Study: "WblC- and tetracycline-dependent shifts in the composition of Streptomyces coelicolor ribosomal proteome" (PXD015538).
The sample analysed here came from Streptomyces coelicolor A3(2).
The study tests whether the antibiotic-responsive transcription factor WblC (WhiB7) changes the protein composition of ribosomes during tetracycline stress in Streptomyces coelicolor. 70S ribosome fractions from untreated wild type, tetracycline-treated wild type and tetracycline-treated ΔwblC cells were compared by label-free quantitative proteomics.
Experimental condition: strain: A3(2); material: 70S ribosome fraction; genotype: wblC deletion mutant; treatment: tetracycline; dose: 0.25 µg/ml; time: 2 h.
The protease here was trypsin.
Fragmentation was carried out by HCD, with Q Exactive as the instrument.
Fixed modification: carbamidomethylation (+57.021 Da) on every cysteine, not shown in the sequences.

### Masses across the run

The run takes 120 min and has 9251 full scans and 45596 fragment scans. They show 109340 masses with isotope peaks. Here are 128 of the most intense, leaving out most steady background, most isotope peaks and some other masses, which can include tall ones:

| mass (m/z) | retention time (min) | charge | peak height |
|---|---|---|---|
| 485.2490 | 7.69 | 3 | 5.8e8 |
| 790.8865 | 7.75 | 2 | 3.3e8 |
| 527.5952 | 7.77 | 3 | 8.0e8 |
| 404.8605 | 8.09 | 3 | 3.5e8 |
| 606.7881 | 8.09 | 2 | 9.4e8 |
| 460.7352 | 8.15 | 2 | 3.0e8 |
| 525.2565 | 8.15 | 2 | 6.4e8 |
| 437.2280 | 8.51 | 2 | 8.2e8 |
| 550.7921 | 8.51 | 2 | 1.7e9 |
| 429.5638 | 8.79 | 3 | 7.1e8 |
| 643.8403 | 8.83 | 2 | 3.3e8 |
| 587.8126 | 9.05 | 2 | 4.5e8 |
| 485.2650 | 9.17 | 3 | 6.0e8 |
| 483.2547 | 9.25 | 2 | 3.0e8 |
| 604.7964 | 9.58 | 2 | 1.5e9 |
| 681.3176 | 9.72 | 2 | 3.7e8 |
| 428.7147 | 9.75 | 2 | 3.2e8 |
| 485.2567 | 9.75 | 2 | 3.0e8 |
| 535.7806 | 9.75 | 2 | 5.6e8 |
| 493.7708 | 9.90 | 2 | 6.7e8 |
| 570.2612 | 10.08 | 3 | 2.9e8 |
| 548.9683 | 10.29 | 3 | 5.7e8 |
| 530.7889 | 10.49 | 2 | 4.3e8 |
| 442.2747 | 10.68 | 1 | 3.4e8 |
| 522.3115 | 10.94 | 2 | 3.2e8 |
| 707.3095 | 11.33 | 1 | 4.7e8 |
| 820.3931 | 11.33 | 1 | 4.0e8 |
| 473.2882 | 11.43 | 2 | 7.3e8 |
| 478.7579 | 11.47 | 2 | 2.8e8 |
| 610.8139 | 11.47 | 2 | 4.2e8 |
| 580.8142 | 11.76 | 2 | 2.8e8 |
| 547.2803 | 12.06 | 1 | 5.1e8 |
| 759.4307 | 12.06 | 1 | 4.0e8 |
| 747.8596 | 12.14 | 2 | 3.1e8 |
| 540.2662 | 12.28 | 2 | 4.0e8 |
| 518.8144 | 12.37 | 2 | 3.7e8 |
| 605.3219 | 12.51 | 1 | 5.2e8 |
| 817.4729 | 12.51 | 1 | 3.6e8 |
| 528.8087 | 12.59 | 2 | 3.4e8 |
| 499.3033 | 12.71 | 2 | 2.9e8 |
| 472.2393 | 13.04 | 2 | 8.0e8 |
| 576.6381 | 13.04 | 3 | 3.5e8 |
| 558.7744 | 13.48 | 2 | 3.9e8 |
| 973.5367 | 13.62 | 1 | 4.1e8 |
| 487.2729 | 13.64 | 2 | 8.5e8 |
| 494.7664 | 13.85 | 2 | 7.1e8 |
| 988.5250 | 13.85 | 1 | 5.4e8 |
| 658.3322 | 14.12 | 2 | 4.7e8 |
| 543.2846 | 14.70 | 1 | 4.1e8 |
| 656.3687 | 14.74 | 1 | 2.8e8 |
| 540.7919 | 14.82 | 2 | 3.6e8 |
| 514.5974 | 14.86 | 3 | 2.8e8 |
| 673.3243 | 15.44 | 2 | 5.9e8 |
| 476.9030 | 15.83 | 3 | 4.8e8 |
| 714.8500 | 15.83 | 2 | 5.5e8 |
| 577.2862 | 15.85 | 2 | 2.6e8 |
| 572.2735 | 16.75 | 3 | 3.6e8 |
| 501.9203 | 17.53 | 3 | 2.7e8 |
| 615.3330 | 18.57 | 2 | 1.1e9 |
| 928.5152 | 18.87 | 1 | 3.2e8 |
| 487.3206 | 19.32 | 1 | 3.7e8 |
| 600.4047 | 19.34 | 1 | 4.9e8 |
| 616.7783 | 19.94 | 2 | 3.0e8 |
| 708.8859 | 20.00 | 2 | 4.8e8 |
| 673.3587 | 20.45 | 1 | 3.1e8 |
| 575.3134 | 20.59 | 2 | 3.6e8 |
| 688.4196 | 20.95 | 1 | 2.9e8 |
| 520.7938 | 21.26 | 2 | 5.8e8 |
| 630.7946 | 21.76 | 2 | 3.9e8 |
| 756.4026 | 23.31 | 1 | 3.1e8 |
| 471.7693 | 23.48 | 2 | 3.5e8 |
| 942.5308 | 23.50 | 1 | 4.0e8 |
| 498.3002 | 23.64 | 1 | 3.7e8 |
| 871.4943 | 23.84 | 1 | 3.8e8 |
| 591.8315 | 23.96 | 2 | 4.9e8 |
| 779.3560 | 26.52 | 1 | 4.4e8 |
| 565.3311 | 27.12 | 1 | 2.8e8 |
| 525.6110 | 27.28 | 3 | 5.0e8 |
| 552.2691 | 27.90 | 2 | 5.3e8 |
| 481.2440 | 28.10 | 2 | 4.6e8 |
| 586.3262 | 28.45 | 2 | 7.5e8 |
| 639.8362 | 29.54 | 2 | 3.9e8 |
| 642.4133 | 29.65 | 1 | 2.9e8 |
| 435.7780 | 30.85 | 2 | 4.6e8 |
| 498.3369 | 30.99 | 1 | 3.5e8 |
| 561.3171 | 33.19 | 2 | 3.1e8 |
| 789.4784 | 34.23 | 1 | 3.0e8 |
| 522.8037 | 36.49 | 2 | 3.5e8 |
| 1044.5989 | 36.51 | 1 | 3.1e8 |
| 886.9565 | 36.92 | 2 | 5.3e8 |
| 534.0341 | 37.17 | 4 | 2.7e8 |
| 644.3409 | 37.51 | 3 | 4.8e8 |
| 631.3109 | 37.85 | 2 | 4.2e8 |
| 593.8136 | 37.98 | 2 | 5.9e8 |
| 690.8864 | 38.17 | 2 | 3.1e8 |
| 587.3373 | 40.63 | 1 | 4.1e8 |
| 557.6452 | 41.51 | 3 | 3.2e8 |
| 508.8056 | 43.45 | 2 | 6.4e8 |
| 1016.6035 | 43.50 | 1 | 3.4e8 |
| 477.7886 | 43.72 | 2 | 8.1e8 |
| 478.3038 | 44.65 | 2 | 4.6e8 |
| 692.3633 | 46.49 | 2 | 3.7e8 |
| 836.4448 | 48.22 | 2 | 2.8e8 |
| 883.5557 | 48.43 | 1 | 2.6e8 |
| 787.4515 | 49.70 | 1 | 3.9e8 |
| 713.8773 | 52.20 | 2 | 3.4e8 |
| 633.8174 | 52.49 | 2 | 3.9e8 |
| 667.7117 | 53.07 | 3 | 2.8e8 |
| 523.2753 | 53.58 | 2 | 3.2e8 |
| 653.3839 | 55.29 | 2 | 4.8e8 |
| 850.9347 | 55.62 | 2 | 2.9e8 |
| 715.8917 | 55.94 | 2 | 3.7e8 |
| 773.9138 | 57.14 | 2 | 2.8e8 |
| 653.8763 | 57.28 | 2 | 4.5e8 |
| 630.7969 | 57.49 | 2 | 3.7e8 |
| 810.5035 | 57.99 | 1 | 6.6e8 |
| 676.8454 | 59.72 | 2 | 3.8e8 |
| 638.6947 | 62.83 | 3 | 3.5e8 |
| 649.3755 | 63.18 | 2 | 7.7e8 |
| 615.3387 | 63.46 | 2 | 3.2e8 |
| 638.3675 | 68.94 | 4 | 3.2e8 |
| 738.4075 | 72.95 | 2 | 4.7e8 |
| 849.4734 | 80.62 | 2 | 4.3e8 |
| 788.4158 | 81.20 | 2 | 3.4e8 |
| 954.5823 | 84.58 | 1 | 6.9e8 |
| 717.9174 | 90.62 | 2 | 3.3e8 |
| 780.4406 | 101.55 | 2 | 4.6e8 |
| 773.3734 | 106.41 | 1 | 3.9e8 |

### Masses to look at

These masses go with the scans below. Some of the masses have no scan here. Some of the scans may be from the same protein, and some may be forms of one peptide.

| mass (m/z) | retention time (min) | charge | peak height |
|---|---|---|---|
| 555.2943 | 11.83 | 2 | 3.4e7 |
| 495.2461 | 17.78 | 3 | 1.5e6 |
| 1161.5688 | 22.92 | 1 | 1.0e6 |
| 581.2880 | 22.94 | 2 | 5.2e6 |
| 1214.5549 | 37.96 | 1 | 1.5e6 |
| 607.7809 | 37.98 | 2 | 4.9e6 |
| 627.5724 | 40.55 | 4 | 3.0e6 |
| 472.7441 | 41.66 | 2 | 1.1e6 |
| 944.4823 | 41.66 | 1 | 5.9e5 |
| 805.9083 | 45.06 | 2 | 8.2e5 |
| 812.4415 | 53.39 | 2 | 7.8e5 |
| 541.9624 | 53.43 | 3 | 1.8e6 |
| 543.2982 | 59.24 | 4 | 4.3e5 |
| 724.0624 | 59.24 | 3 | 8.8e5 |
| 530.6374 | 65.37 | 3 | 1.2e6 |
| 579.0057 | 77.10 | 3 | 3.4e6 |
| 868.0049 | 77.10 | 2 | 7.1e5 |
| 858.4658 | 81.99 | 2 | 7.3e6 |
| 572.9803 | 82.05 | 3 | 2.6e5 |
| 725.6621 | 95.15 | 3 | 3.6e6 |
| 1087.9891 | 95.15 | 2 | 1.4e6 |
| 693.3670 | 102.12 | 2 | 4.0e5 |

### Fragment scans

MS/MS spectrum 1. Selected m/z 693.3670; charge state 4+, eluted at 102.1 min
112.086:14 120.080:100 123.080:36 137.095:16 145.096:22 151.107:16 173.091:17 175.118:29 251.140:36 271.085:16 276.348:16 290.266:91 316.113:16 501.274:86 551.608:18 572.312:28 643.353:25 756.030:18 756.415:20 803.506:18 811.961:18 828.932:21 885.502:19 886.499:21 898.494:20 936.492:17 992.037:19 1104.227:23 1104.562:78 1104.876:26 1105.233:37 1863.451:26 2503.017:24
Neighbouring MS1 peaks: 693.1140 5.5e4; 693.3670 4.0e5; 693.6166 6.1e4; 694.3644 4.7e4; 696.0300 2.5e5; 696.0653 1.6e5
Interpreted peaks: y1+ +R at 175.118, y5+ at 501.274, y5++ at 251.140, y6+ +A at 572.312, y7+ +A at 643.353, y16++ at 811.961, y17++ +F at 885.502, y19++ +NV at 992.037, b2+ +TA at 173.091, a2+ at 145.096, internal AED at 316.113, imm(R-NH3) at 112.086, imm(F) at 120.080
Candidate: TAAEDEAVNVFAANLRDLLLAAPAGTR selected as M+1 (probable)

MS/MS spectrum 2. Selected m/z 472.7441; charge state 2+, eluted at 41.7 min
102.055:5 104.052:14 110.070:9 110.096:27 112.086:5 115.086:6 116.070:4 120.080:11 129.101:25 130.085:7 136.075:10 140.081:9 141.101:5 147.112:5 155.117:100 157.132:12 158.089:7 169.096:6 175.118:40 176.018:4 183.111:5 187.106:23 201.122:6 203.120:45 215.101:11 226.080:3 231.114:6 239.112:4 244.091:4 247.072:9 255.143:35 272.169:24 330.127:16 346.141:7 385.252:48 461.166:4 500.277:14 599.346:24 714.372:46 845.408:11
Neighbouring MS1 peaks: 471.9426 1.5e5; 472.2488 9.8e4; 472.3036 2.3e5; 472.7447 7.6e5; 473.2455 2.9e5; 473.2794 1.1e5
Interpreted peaks: y1+ +R at 175.118, y2+ +P at 272.169, y3+ +I at 385.252, y4+ +D at 500.277, y5+ +V at 599.346, y6+ +D at 714.372, y7+ +M at 845.408, b2+ +VM at 231.114, b3+ +D at 346.141, y1-NH3+ at 158.089, y2-NH3+ at 255.143, a2+ at 203.120, internal DV-CO at 187.106, internal DV at 215.101, internal MD at 247.072, internal DVD at 330.127, internal MDVD at 461.166, imm(M) at 104.052, imm(R-NH3) at 112.086
Candidate: VMDVDIPR (confident)

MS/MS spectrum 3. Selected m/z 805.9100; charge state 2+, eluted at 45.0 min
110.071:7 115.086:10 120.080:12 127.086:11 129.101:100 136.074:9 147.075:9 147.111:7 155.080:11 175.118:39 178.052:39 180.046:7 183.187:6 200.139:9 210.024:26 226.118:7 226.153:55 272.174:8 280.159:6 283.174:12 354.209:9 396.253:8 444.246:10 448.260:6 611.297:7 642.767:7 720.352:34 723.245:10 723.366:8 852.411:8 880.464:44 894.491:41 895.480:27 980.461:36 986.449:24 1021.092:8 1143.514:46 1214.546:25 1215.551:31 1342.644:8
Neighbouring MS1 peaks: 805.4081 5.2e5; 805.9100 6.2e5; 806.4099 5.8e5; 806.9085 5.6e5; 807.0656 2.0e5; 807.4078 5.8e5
Interpreted peaks: y1+ +R at 175.118, y6+ at 723.366, y8+ +EQ at 980.461, y9+ +Y at 1143.514, y10+ +A at 1214.546, y11+ +K at 1342.644, y12++ +P at 720.352, b4+ at 396.253, internal GPK at 283.174, internal GPKA at 354.209, imm(F) at 120.080, imm(Y) at 136.074, y10+ isotope at 1215.551
Candidate: LGPKAYEQCAGFLR selected as M+1 (confident)

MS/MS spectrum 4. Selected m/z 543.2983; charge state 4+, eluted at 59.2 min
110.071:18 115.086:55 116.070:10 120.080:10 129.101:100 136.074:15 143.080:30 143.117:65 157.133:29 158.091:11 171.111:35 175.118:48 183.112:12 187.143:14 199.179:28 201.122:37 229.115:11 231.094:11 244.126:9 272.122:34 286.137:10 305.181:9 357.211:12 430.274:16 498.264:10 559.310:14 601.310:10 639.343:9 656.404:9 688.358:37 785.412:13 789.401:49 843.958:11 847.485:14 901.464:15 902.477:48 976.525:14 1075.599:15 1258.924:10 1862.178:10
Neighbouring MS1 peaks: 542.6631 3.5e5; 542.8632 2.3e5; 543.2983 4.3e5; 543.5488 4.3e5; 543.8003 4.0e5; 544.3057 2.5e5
Interpreted peaks: y1+ +R at 175.118, y4+ +LAA at 430.274, y5+ +E at 559.310, y6+ +E at 688.358, y7+ +T at 789.401, y8+ +L at 902.477, y15++ at 843.958, y16++ +D at 901.464, y16+++ at 601.310, b2+ +AA at 143.080, y1-NH3+ at 158.091, a2+ at 115.086
Candidate: AAILDSVREQGKLTEELAAR (probable)

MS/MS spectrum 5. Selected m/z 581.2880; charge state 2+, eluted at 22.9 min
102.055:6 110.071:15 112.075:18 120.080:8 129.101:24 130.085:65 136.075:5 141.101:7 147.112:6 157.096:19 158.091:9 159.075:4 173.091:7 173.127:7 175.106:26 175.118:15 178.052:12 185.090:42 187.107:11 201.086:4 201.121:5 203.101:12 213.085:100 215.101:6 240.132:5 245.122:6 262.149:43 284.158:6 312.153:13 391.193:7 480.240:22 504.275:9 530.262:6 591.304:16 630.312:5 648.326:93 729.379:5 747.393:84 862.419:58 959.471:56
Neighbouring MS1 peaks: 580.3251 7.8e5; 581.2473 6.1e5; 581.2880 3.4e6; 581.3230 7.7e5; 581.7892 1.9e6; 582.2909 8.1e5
Interpreted peaks: y1+ +R at 175.118, y2+ +S at 262.149, y3+ +E at 391.193, y4+ +I at 504.275, y5+ +S at 591.304, y6+ +G at 648.326, y7+ +V at 747.393, y8+ +D at 862.419, y9+ +P at 959.471, y9++ at 480.240, b2+ +TT at 203.101, y1-NH3+ at 158.091, y2-NH3+ at 245.122, y6-H2O+ at 630.312, y7-H2O+ at 729.379, b2-H2O+ at 185.090, a2+ at 175.106, internal VG-CO at 129.101, internal VG at 157.096, internal SI-CO at 173.127, internal DV-CO at 187.107, internal SI at 201.121, internal PD at 213.085, internal DV at 215.101, internal PDV at 312.153, imm(E) at 102.055
Candidate: TTPDVGSIESR (confident)

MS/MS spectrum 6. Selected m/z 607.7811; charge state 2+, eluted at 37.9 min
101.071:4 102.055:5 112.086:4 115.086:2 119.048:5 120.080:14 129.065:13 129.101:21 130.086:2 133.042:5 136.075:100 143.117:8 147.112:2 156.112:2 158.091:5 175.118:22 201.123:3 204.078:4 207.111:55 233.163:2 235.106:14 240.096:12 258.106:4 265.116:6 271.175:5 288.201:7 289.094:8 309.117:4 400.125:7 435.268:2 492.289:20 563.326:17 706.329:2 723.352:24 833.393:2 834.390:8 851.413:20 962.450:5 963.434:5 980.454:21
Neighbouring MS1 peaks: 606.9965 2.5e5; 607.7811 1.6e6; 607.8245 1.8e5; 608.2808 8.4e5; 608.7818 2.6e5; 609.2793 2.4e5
Interpreted peaks: y1+ +R at 175.118, y2+ +L at 288.201, y3+ +F at 435.268, y4+ +G at 492.289, y5+ +A at 563.326, y6+ +C at 723.352, y7+ +Q at 851.413, y8+ +E at 980.454, b2+ +AY at 235.106, y1-NH3+ at 158.091, y2-NH3+ at 271.175, y6-NH3+ at 706.329, y7-NH3+ at 834.390, y8-H2O+ at 962.450, y8-NH3+ at 963.434, a2+ at 207.111, internal AG at 129.065, internal EQ-H2O at 240.096, internal EQ at 258.106, internal QC at 289.094, imm(Q) at 101.071, imm(E) at 102.055, imm(R-NH3) at 112.086, imm(F) at 120.080, imm(C(cam)) at 133.042, imm(Y) at 136.075
Candidate: AYEQCAGFLR (confident)

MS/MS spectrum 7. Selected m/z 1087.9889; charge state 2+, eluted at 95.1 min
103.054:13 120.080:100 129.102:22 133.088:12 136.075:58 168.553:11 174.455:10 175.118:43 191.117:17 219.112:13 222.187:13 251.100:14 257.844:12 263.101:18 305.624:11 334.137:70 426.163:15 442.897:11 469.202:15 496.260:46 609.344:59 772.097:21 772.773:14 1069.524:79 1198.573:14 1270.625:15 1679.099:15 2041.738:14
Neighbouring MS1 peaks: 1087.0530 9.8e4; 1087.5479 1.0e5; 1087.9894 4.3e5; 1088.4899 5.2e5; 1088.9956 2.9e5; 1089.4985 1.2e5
Interpreted peaks: y1+ +R at 175.118, y4+ +PSH at 496.260, y5+ +L at 609.344, y10+ at 1198.573, b2+ +FA at 219.112, b3+ +D at 334.137, a2+ at 191.117, internal FD at 263.101, internal DYF at 426.163, imm(F) at 120.080, imm(Y) at 136.075
Candidate: FADYFDFAEPFTDLPSHR (probable)

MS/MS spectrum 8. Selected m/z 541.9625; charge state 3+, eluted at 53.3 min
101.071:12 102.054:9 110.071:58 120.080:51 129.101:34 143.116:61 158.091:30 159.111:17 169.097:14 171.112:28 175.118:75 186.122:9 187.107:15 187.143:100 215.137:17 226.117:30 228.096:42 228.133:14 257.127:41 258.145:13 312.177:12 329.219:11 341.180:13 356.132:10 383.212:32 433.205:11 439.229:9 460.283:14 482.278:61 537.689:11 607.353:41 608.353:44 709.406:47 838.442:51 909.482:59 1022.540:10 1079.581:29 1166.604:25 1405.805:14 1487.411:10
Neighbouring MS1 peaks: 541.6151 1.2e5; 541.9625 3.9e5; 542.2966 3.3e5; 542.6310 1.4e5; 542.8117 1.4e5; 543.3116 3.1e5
Interpreted peaks: y1+ +R at 175.118, y2+ +H at 312.177, y3+ +A at 383.212, y4+ +V at 482.278, y6+ +NI at 709.406, y7+ +E at 838.442, y8+ +A at 909.482, y10+ +GL at 1079.581, y11+ +S at 1166.604, b2+ +VS at 187.107, y1-NH3+ at 158.091, b2-H2O+ at 169.097, b3-H2O+ at 226.117, a2+ at 159.111, internal GI-CO at 143.116, internal GI at 171.112, internal IT-CO at 187.143, internal IT at 215.137, internal NI at 228.133, internal SGI at 258.145, imm(E) at 102.054, imm(H) at 110.071
Candidate: VSGITSGLAENIVAHR (confident)

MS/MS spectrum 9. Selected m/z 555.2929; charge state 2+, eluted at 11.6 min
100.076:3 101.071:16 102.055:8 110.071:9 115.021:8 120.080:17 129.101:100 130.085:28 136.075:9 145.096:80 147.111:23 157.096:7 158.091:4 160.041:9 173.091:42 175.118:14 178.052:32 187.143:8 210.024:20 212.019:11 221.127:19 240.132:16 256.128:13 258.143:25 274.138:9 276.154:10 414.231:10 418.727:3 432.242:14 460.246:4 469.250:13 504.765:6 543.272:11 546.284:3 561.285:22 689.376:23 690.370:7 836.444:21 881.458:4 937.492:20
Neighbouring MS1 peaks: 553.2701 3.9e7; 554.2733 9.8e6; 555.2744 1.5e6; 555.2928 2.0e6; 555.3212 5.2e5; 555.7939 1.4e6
Interpreted peaks: y1+ +K at 147.111, y2+ +E at 276.154, y4+ +GV at 432.242, y5+ +E at 561.285, y6+ +K at 689.376, y7+ +F at 836.444, y7++ at 418.727, y8+ +T at 937.492, y8++ at 469.250, y9++ +A at 504.765, b2+ +TA at 173.091, b3+ +T at 274.138, y1-H2O+ at 129.101, y1-NH3+ at 130.085, y2-H2O+ at 258.143, y4-H2O+ at 414.231, y5-H2O+ at 543.272, y8-H2O++ at 460.246, b3-H2O+ at 256.128, a2+ at 145.096, precursor-H2O++ at 546.284, internal GV at 157.096, imm(E) at 102.055, imm(F) at 120.080
Candidate: TATFKEGVEK (confident)

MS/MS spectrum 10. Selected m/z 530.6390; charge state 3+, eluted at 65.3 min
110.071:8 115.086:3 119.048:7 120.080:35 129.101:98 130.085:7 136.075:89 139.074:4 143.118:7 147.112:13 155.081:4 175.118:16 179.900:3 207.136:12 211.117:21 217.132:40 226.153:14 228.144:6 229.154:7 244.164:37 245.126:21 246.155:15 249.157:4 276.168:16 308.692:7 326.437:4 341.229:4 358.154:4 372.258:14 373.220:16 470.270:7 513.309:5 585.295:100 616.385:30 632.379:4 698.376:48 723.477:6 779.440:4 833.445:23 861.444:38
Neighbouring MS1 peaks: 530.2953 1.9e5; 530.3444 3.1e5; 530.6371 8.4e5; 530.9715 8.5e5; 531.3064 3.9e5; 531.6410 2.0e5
Interpreted peaks: y1+ +K at 147.112, y2+ +P at 244.164, y3+ +K at 372.258, y5+ +PF at 616.385, y5++ at 308.692, b2+ +AR at 228.144, b3+ +L at 341.229, b4+ +E at 470.270, b5+ +D at 585.295, b6+ +I at 698.376, b7+ +Y at 861.444, y1-H2O+ at 129.101, y1-NH3+ at 130.085, y2-H2O+ at 226.153, b2-NH3+ at 211.117, a7+ at 833.445, internal PF-CO at 217.132, internal PF at 245.126, internal FK at 276.168, internal PFK at 373.220, imm(F) at 120.080, imm(Y) at 136.075
Candidate: ARLEDIYLPFKPK (confident)

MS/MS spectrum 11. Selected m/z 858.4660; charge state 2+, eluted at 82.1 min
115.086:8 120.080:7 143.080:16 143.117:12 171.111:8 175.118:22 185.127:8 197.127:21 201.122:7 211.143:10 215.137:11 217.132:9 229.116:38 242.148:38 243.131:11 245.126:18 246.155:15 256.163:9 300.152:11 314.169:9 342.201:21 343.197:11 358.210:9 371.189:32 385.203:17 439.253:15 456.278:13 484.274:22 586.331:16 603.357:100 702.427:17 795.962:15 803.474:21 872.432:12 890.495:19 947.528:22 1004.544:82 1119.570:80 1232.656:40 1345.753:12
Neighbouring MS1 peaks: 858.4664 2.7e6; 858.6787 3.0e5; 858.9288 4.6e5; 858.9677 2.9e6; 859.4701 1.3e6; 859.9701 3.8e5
Interpreted peaks: y1+ +R at 175.118, y2+ +A at 246.155, y5+ +PFI at 603.357, y6+ +V at 702.427, y7+ +T at 803.474, y8+ +S at 890.495, y9+ +G at 947.528, y10+ +G at 1004.544, y11+ +D at 1119.570, y12+ +L at 1232.656, y13+ +L at 1345.753, b2+ +AA at 143.080, b3+ +V at 242.148, b4+ +E at 371.189, b5+ +L at 484.274, y5-NH3+ at 586.331, a2+ at 115.086, a4+ at 343.197, a5+ at 456.278, internal AV-CO at 143.117, internal AV at 171.111, internal IA at 185.127, internal VP at 197.127, internal TV at 201.122, internal EL-CO at 215.137, internal PF-CO at 217.132, internal VE at 229.116, internal EL at 243.131, internal PF at 245.126, internal AVE at 300.152, internal VEL at 342.201, internal PFI at 358.210, internal STVP at 385.203, imm(F) at 120.080
Candidate: AAVELLDGGSTVPFIAR (confident)

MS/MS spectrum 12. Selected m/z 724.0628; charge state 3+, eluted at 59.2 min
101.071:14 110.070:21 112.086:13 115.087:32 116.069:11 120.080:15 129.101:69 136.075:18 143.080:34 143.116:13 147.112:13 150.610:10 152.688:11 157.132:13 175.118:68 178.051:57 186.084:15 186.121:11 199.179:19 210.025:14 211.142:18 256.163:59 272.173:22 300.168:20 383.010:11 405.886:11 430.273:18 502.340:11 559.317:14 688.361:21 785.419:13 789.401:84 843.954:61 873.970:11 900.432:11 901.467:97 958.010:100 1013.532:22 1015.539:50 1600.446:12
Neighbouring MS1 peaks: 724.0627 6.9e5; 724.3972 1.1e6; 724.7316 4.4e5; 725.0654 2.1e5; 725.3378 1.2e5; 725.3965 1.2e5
Same neutral mass as scan 4, at another charge and at about the same time. Recurring here: scan 4's b2+, y1+, y4+, y5+, y6+, y7+, y15++ and y16++.
Interpreted peaks: y1+ +R at 175.118, y4+ +LAA at 430.273, y5+ +E at 559.317, y6+ +E at 688.361, y7+ +T at 789.401, y15++ at 843.954, y16++ +D at 901.467, y17++ +L at 958.010, b2+ +AA at 143.080, b3+ +I at 256.163, y3-NH3+ at 300.168, a2+ at 115.087, internal QG at 186.084, internal GK at 186.121, imm(Q) at 101.071, imm(R-NH3) at 112.086
Candidate: AAILDSVREQGKLTEELAAR (probable)

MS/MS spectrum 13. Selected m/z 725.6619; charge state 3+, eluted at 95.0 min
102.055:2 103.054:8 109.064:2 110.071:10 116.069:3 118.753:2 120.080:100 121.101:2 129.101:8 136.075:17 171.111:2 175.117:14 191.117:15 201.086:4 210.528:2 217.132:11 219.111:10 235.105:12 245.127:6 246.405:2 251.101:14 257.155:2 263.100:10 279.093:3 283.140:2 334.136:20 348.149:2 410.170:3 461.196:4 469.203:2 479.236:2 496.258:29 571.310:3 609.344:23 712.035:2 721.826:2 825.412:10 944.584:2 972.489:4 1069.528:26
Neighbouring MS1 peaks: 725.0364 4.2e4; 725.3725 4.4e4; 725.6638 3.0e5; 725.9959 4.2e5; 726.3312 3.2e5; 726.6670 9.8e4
The same neutral mass as scan 7, at another charge and at about the same time. The peaks in common include scan 7's b2+, b3+, y1+, y4+ and y5+.
Interpreted peaks: y1+ +R at 175.117, y4+ +PSH at 496.258, y5+ +L at 609.344, y7+ +TD at 825.412, y8+ +F at 972.489, y9+ +P at 1069.528, b2+ +FA at 219.111, b3+ +D at 334.136, y4-NH3+ at 479.236, a2+ at 191.117, internal AE at 201.086, internal PF-CO at 217.132, internal FD-CO at 235.105, internal PF at 245.127, internal DY-CO at 251.101, internal FD at 263.100, internal DY at 279.093, internal FDF at 410.170, internal PFTD at 461.196, imm(E) at 102.055, imm(H) at 110.071, imm(F) at 120.080, imm(Y) at 136.075
Candidate: FADYFDFAEPFTDLPSHR (probable)

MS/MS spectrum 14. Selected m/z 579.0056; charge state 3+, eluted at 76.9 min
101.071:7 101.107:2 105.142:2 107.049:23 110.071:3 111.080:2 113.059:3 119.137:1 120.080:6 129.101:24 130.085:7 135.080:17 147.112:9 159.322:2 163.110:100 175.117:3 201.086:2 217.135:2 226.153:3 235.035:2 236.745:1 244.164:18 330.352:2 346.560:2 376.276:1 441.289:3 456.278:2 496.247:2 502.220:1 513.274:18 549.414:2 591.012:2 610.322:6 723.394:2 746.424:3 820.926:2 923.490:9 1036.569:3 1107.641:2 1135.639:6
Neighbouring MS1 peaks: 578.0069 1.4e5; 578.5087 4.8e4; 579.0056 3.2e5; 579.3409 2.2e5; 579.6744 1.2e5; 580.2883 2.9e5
Interpreted peaks: y1+ +K at 147.112, y2+ +P at 244.164, b4+ at 513.274, b5+ +P at 610.322, b8+ +LAE at 923.490, b9+ +L at 1036.569, b10+ +V at 1135.639, b13++ +KID at 746.424, y1-H2O+ at 129.101, y1-NH3+ at 130.085, y2-H2O+ at 226.153, b4-NH3+ at 496.247, a10+ at 1107.641, internal VKID at 456.278, imm(Q) at 101.071, imm(K) at 101.107
Candidate: RLQDPLAELVKIDPK (confident)

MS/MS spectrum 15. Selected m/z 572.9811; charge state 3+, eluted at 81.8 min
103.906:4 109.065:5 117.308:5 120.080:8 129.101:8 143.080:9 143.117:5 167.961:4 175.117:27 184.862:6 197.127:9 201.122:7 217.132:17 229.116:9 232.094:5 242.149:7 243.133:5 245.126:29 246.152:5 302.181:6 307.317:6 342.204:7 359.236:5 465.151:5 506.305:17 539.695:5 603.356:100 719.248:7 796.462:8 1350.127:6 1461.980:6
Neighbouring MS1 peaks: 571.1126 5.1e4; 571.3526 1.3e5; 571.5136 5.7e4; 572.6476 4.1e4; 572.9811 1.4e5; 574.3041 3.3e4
Interpreted peaks: y1+ +R at 175.117, y2+ +A at 246.152, y3+ +I at 359.236, y4+ +F at 506.305, y5+ +P at 603.356, y5++ at 302.181, b2+ +AA at 143.080, b3+ +V at 242.149, internal VP at 197.127, internal TV at 201.122, internal PF-CO at 217.132, internal VE at 229.116, internal EL at 243.133, internal PF at 245.126, imm(F) at 120.080
Candidate: AAVELLDGGSTVPFIAR selected as M+1 (probable)

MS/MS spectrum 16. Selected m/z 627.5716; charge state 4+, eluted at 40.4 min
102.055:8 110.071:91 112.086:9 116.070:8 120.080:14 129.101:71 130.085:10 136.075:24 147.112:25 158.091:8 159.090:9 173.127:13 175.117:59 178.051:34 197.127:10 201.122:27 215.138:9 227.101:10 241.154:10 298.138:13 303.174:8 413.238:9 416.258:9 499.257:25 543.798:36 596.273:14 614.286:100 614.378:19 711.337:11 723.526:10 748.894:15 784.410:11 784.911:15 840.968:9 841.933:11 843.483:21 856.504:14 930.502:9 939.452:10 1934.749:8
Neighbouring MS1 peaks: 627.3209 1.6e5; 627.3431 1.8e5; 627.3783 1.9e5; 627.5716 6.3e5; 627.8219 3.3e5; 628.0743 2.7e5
Interpreted peaks: y1+ +R at 175.117, y9++ at 543.798, y13++ at 748.894, y14++ +A at 784.410, y15++ +D at 841.933, b5+ at 499.257, b6+ +D at 614.286, b7+ +P at 711.337, b9+ +LD at 939.452, y1-NH3+ at 158.091, y7-NH3+ at 843.483, b6-H2O+ at 596.273, internal PV at 197.127, internal PE at 227.101, internal PEA at 298.138, imm(E) at 102.055, imm(H) at 110.071, imm(R-NH3) at 112.086, imm(Y) at 136.075, y14++ isotope at 784.911
Candidate: IRGGDDPLDASSVHPEAYPVVRR selected as M+1 (probable)

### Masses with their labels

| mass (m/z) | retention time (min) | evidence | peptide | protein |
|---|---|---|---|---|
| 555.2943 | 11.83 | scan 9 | TATFKEGVEK | Transcriptional accessory protein (Q9X7P9) |
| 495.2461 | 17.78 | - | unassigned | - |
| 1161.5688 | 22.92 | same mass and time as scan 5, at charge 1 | TTPDVGSIESR | Transcriptional accessory protein (Q9X7P9) |
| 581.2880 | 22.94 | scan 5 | TTPDVGSIESR | Transcriptional accessory protein (Q9X7P9) |
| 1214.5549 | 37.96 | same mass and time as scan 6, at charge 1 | AYEQCAGFLR | Transcriptional accessory protein (Q9X7P9) |
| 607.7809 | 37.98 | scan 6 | AYEQCAGFLR | Transcriptional accessory protein (Q9X7P9) |
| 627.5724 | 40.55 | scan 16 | IRGGDDPLDASSVHPEAYPVVRR selected as M+1 | Transcriptional accessory protein (Q9X7P9) |
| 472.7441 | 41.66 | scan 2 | VMDVDIPR | Transcriptional accessory protein (Q9X7P9) |
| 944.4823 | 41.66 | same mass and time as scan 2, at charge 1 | VMDVDIPR | Transcriptional accessory protein (Q9X7P9) |
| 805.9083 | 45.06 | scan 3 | LGPKAYEQCAGFLR selected as M+1 | Transcriptional accessory protein (Q9X7P9) |
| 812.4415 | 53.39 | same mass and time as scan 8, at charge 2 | VSGITSGLAENIVAHR | Transcriptional accessory protein (Q9X7P9) |
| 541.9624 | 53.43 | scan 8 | VSGITSGLAENIVAHR | Transcriptional accessory protein (Q9X7P9) |
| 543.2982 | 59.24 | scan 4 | AAILDSVREQGKLTEELAAR | Transcriptional accessory protein (Q9X7P9) |
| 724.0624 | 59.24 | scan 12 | AAILDSVREQGKLTEELAAR | Transcriptional accessory protein (Q9X7P9) |
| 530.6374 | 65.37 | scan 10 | ARLEDIYLPFKPK | Transcriptional accessory protein (Q9X7P9) |
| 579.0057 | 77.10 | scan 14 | RLQDPLAELVKIDPK | Transcriptional accessory protein (Q9X7P9) |
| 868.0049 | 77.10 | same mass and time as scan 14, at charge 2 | RLQDPLAELVKIDPK | Transcriptional accessory protein (Q9X7P9) |
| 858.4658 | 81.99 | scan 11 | AAVELLDGGSTVPFIAR | Transcriptional accessory protein (Q9X7P9) |
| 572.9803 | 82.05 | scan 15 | AAVELLDGGSTVPFIAR selected as M+1 | Transcriptional accessory protein (Q9X7P9) |
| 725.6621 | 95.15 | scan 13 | FADYFDFAEPFTDLPSHR | Transcriptional accessory protein (Q9X7P9) |
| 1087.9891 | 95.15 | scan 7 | FADYFDFAEPFTDLPSHR | Transcriptional accessory protein (Q9X7P9) |
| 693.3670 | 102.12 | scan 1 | TAAEDEAVNVFAANLRDLLLAAPAGTR selected as M+1 | Transcriptional accessory protein (Q9X7P9) |

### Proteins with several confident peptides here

- Scans 1, 2, 3, 4, 5, 6, 7, 8, 9, 10, 11, 12, 13, 14, 15 and 16: 13 peptides of Transcriptional accessory protein (SCO6743, Q9X7P9). These scans cover residues 2-12, 26-42, 74-93, 101-113, 208-225, 301-327, 451-465, 511-526, 544-580, 637-646 and 707-714 of its 780 residues.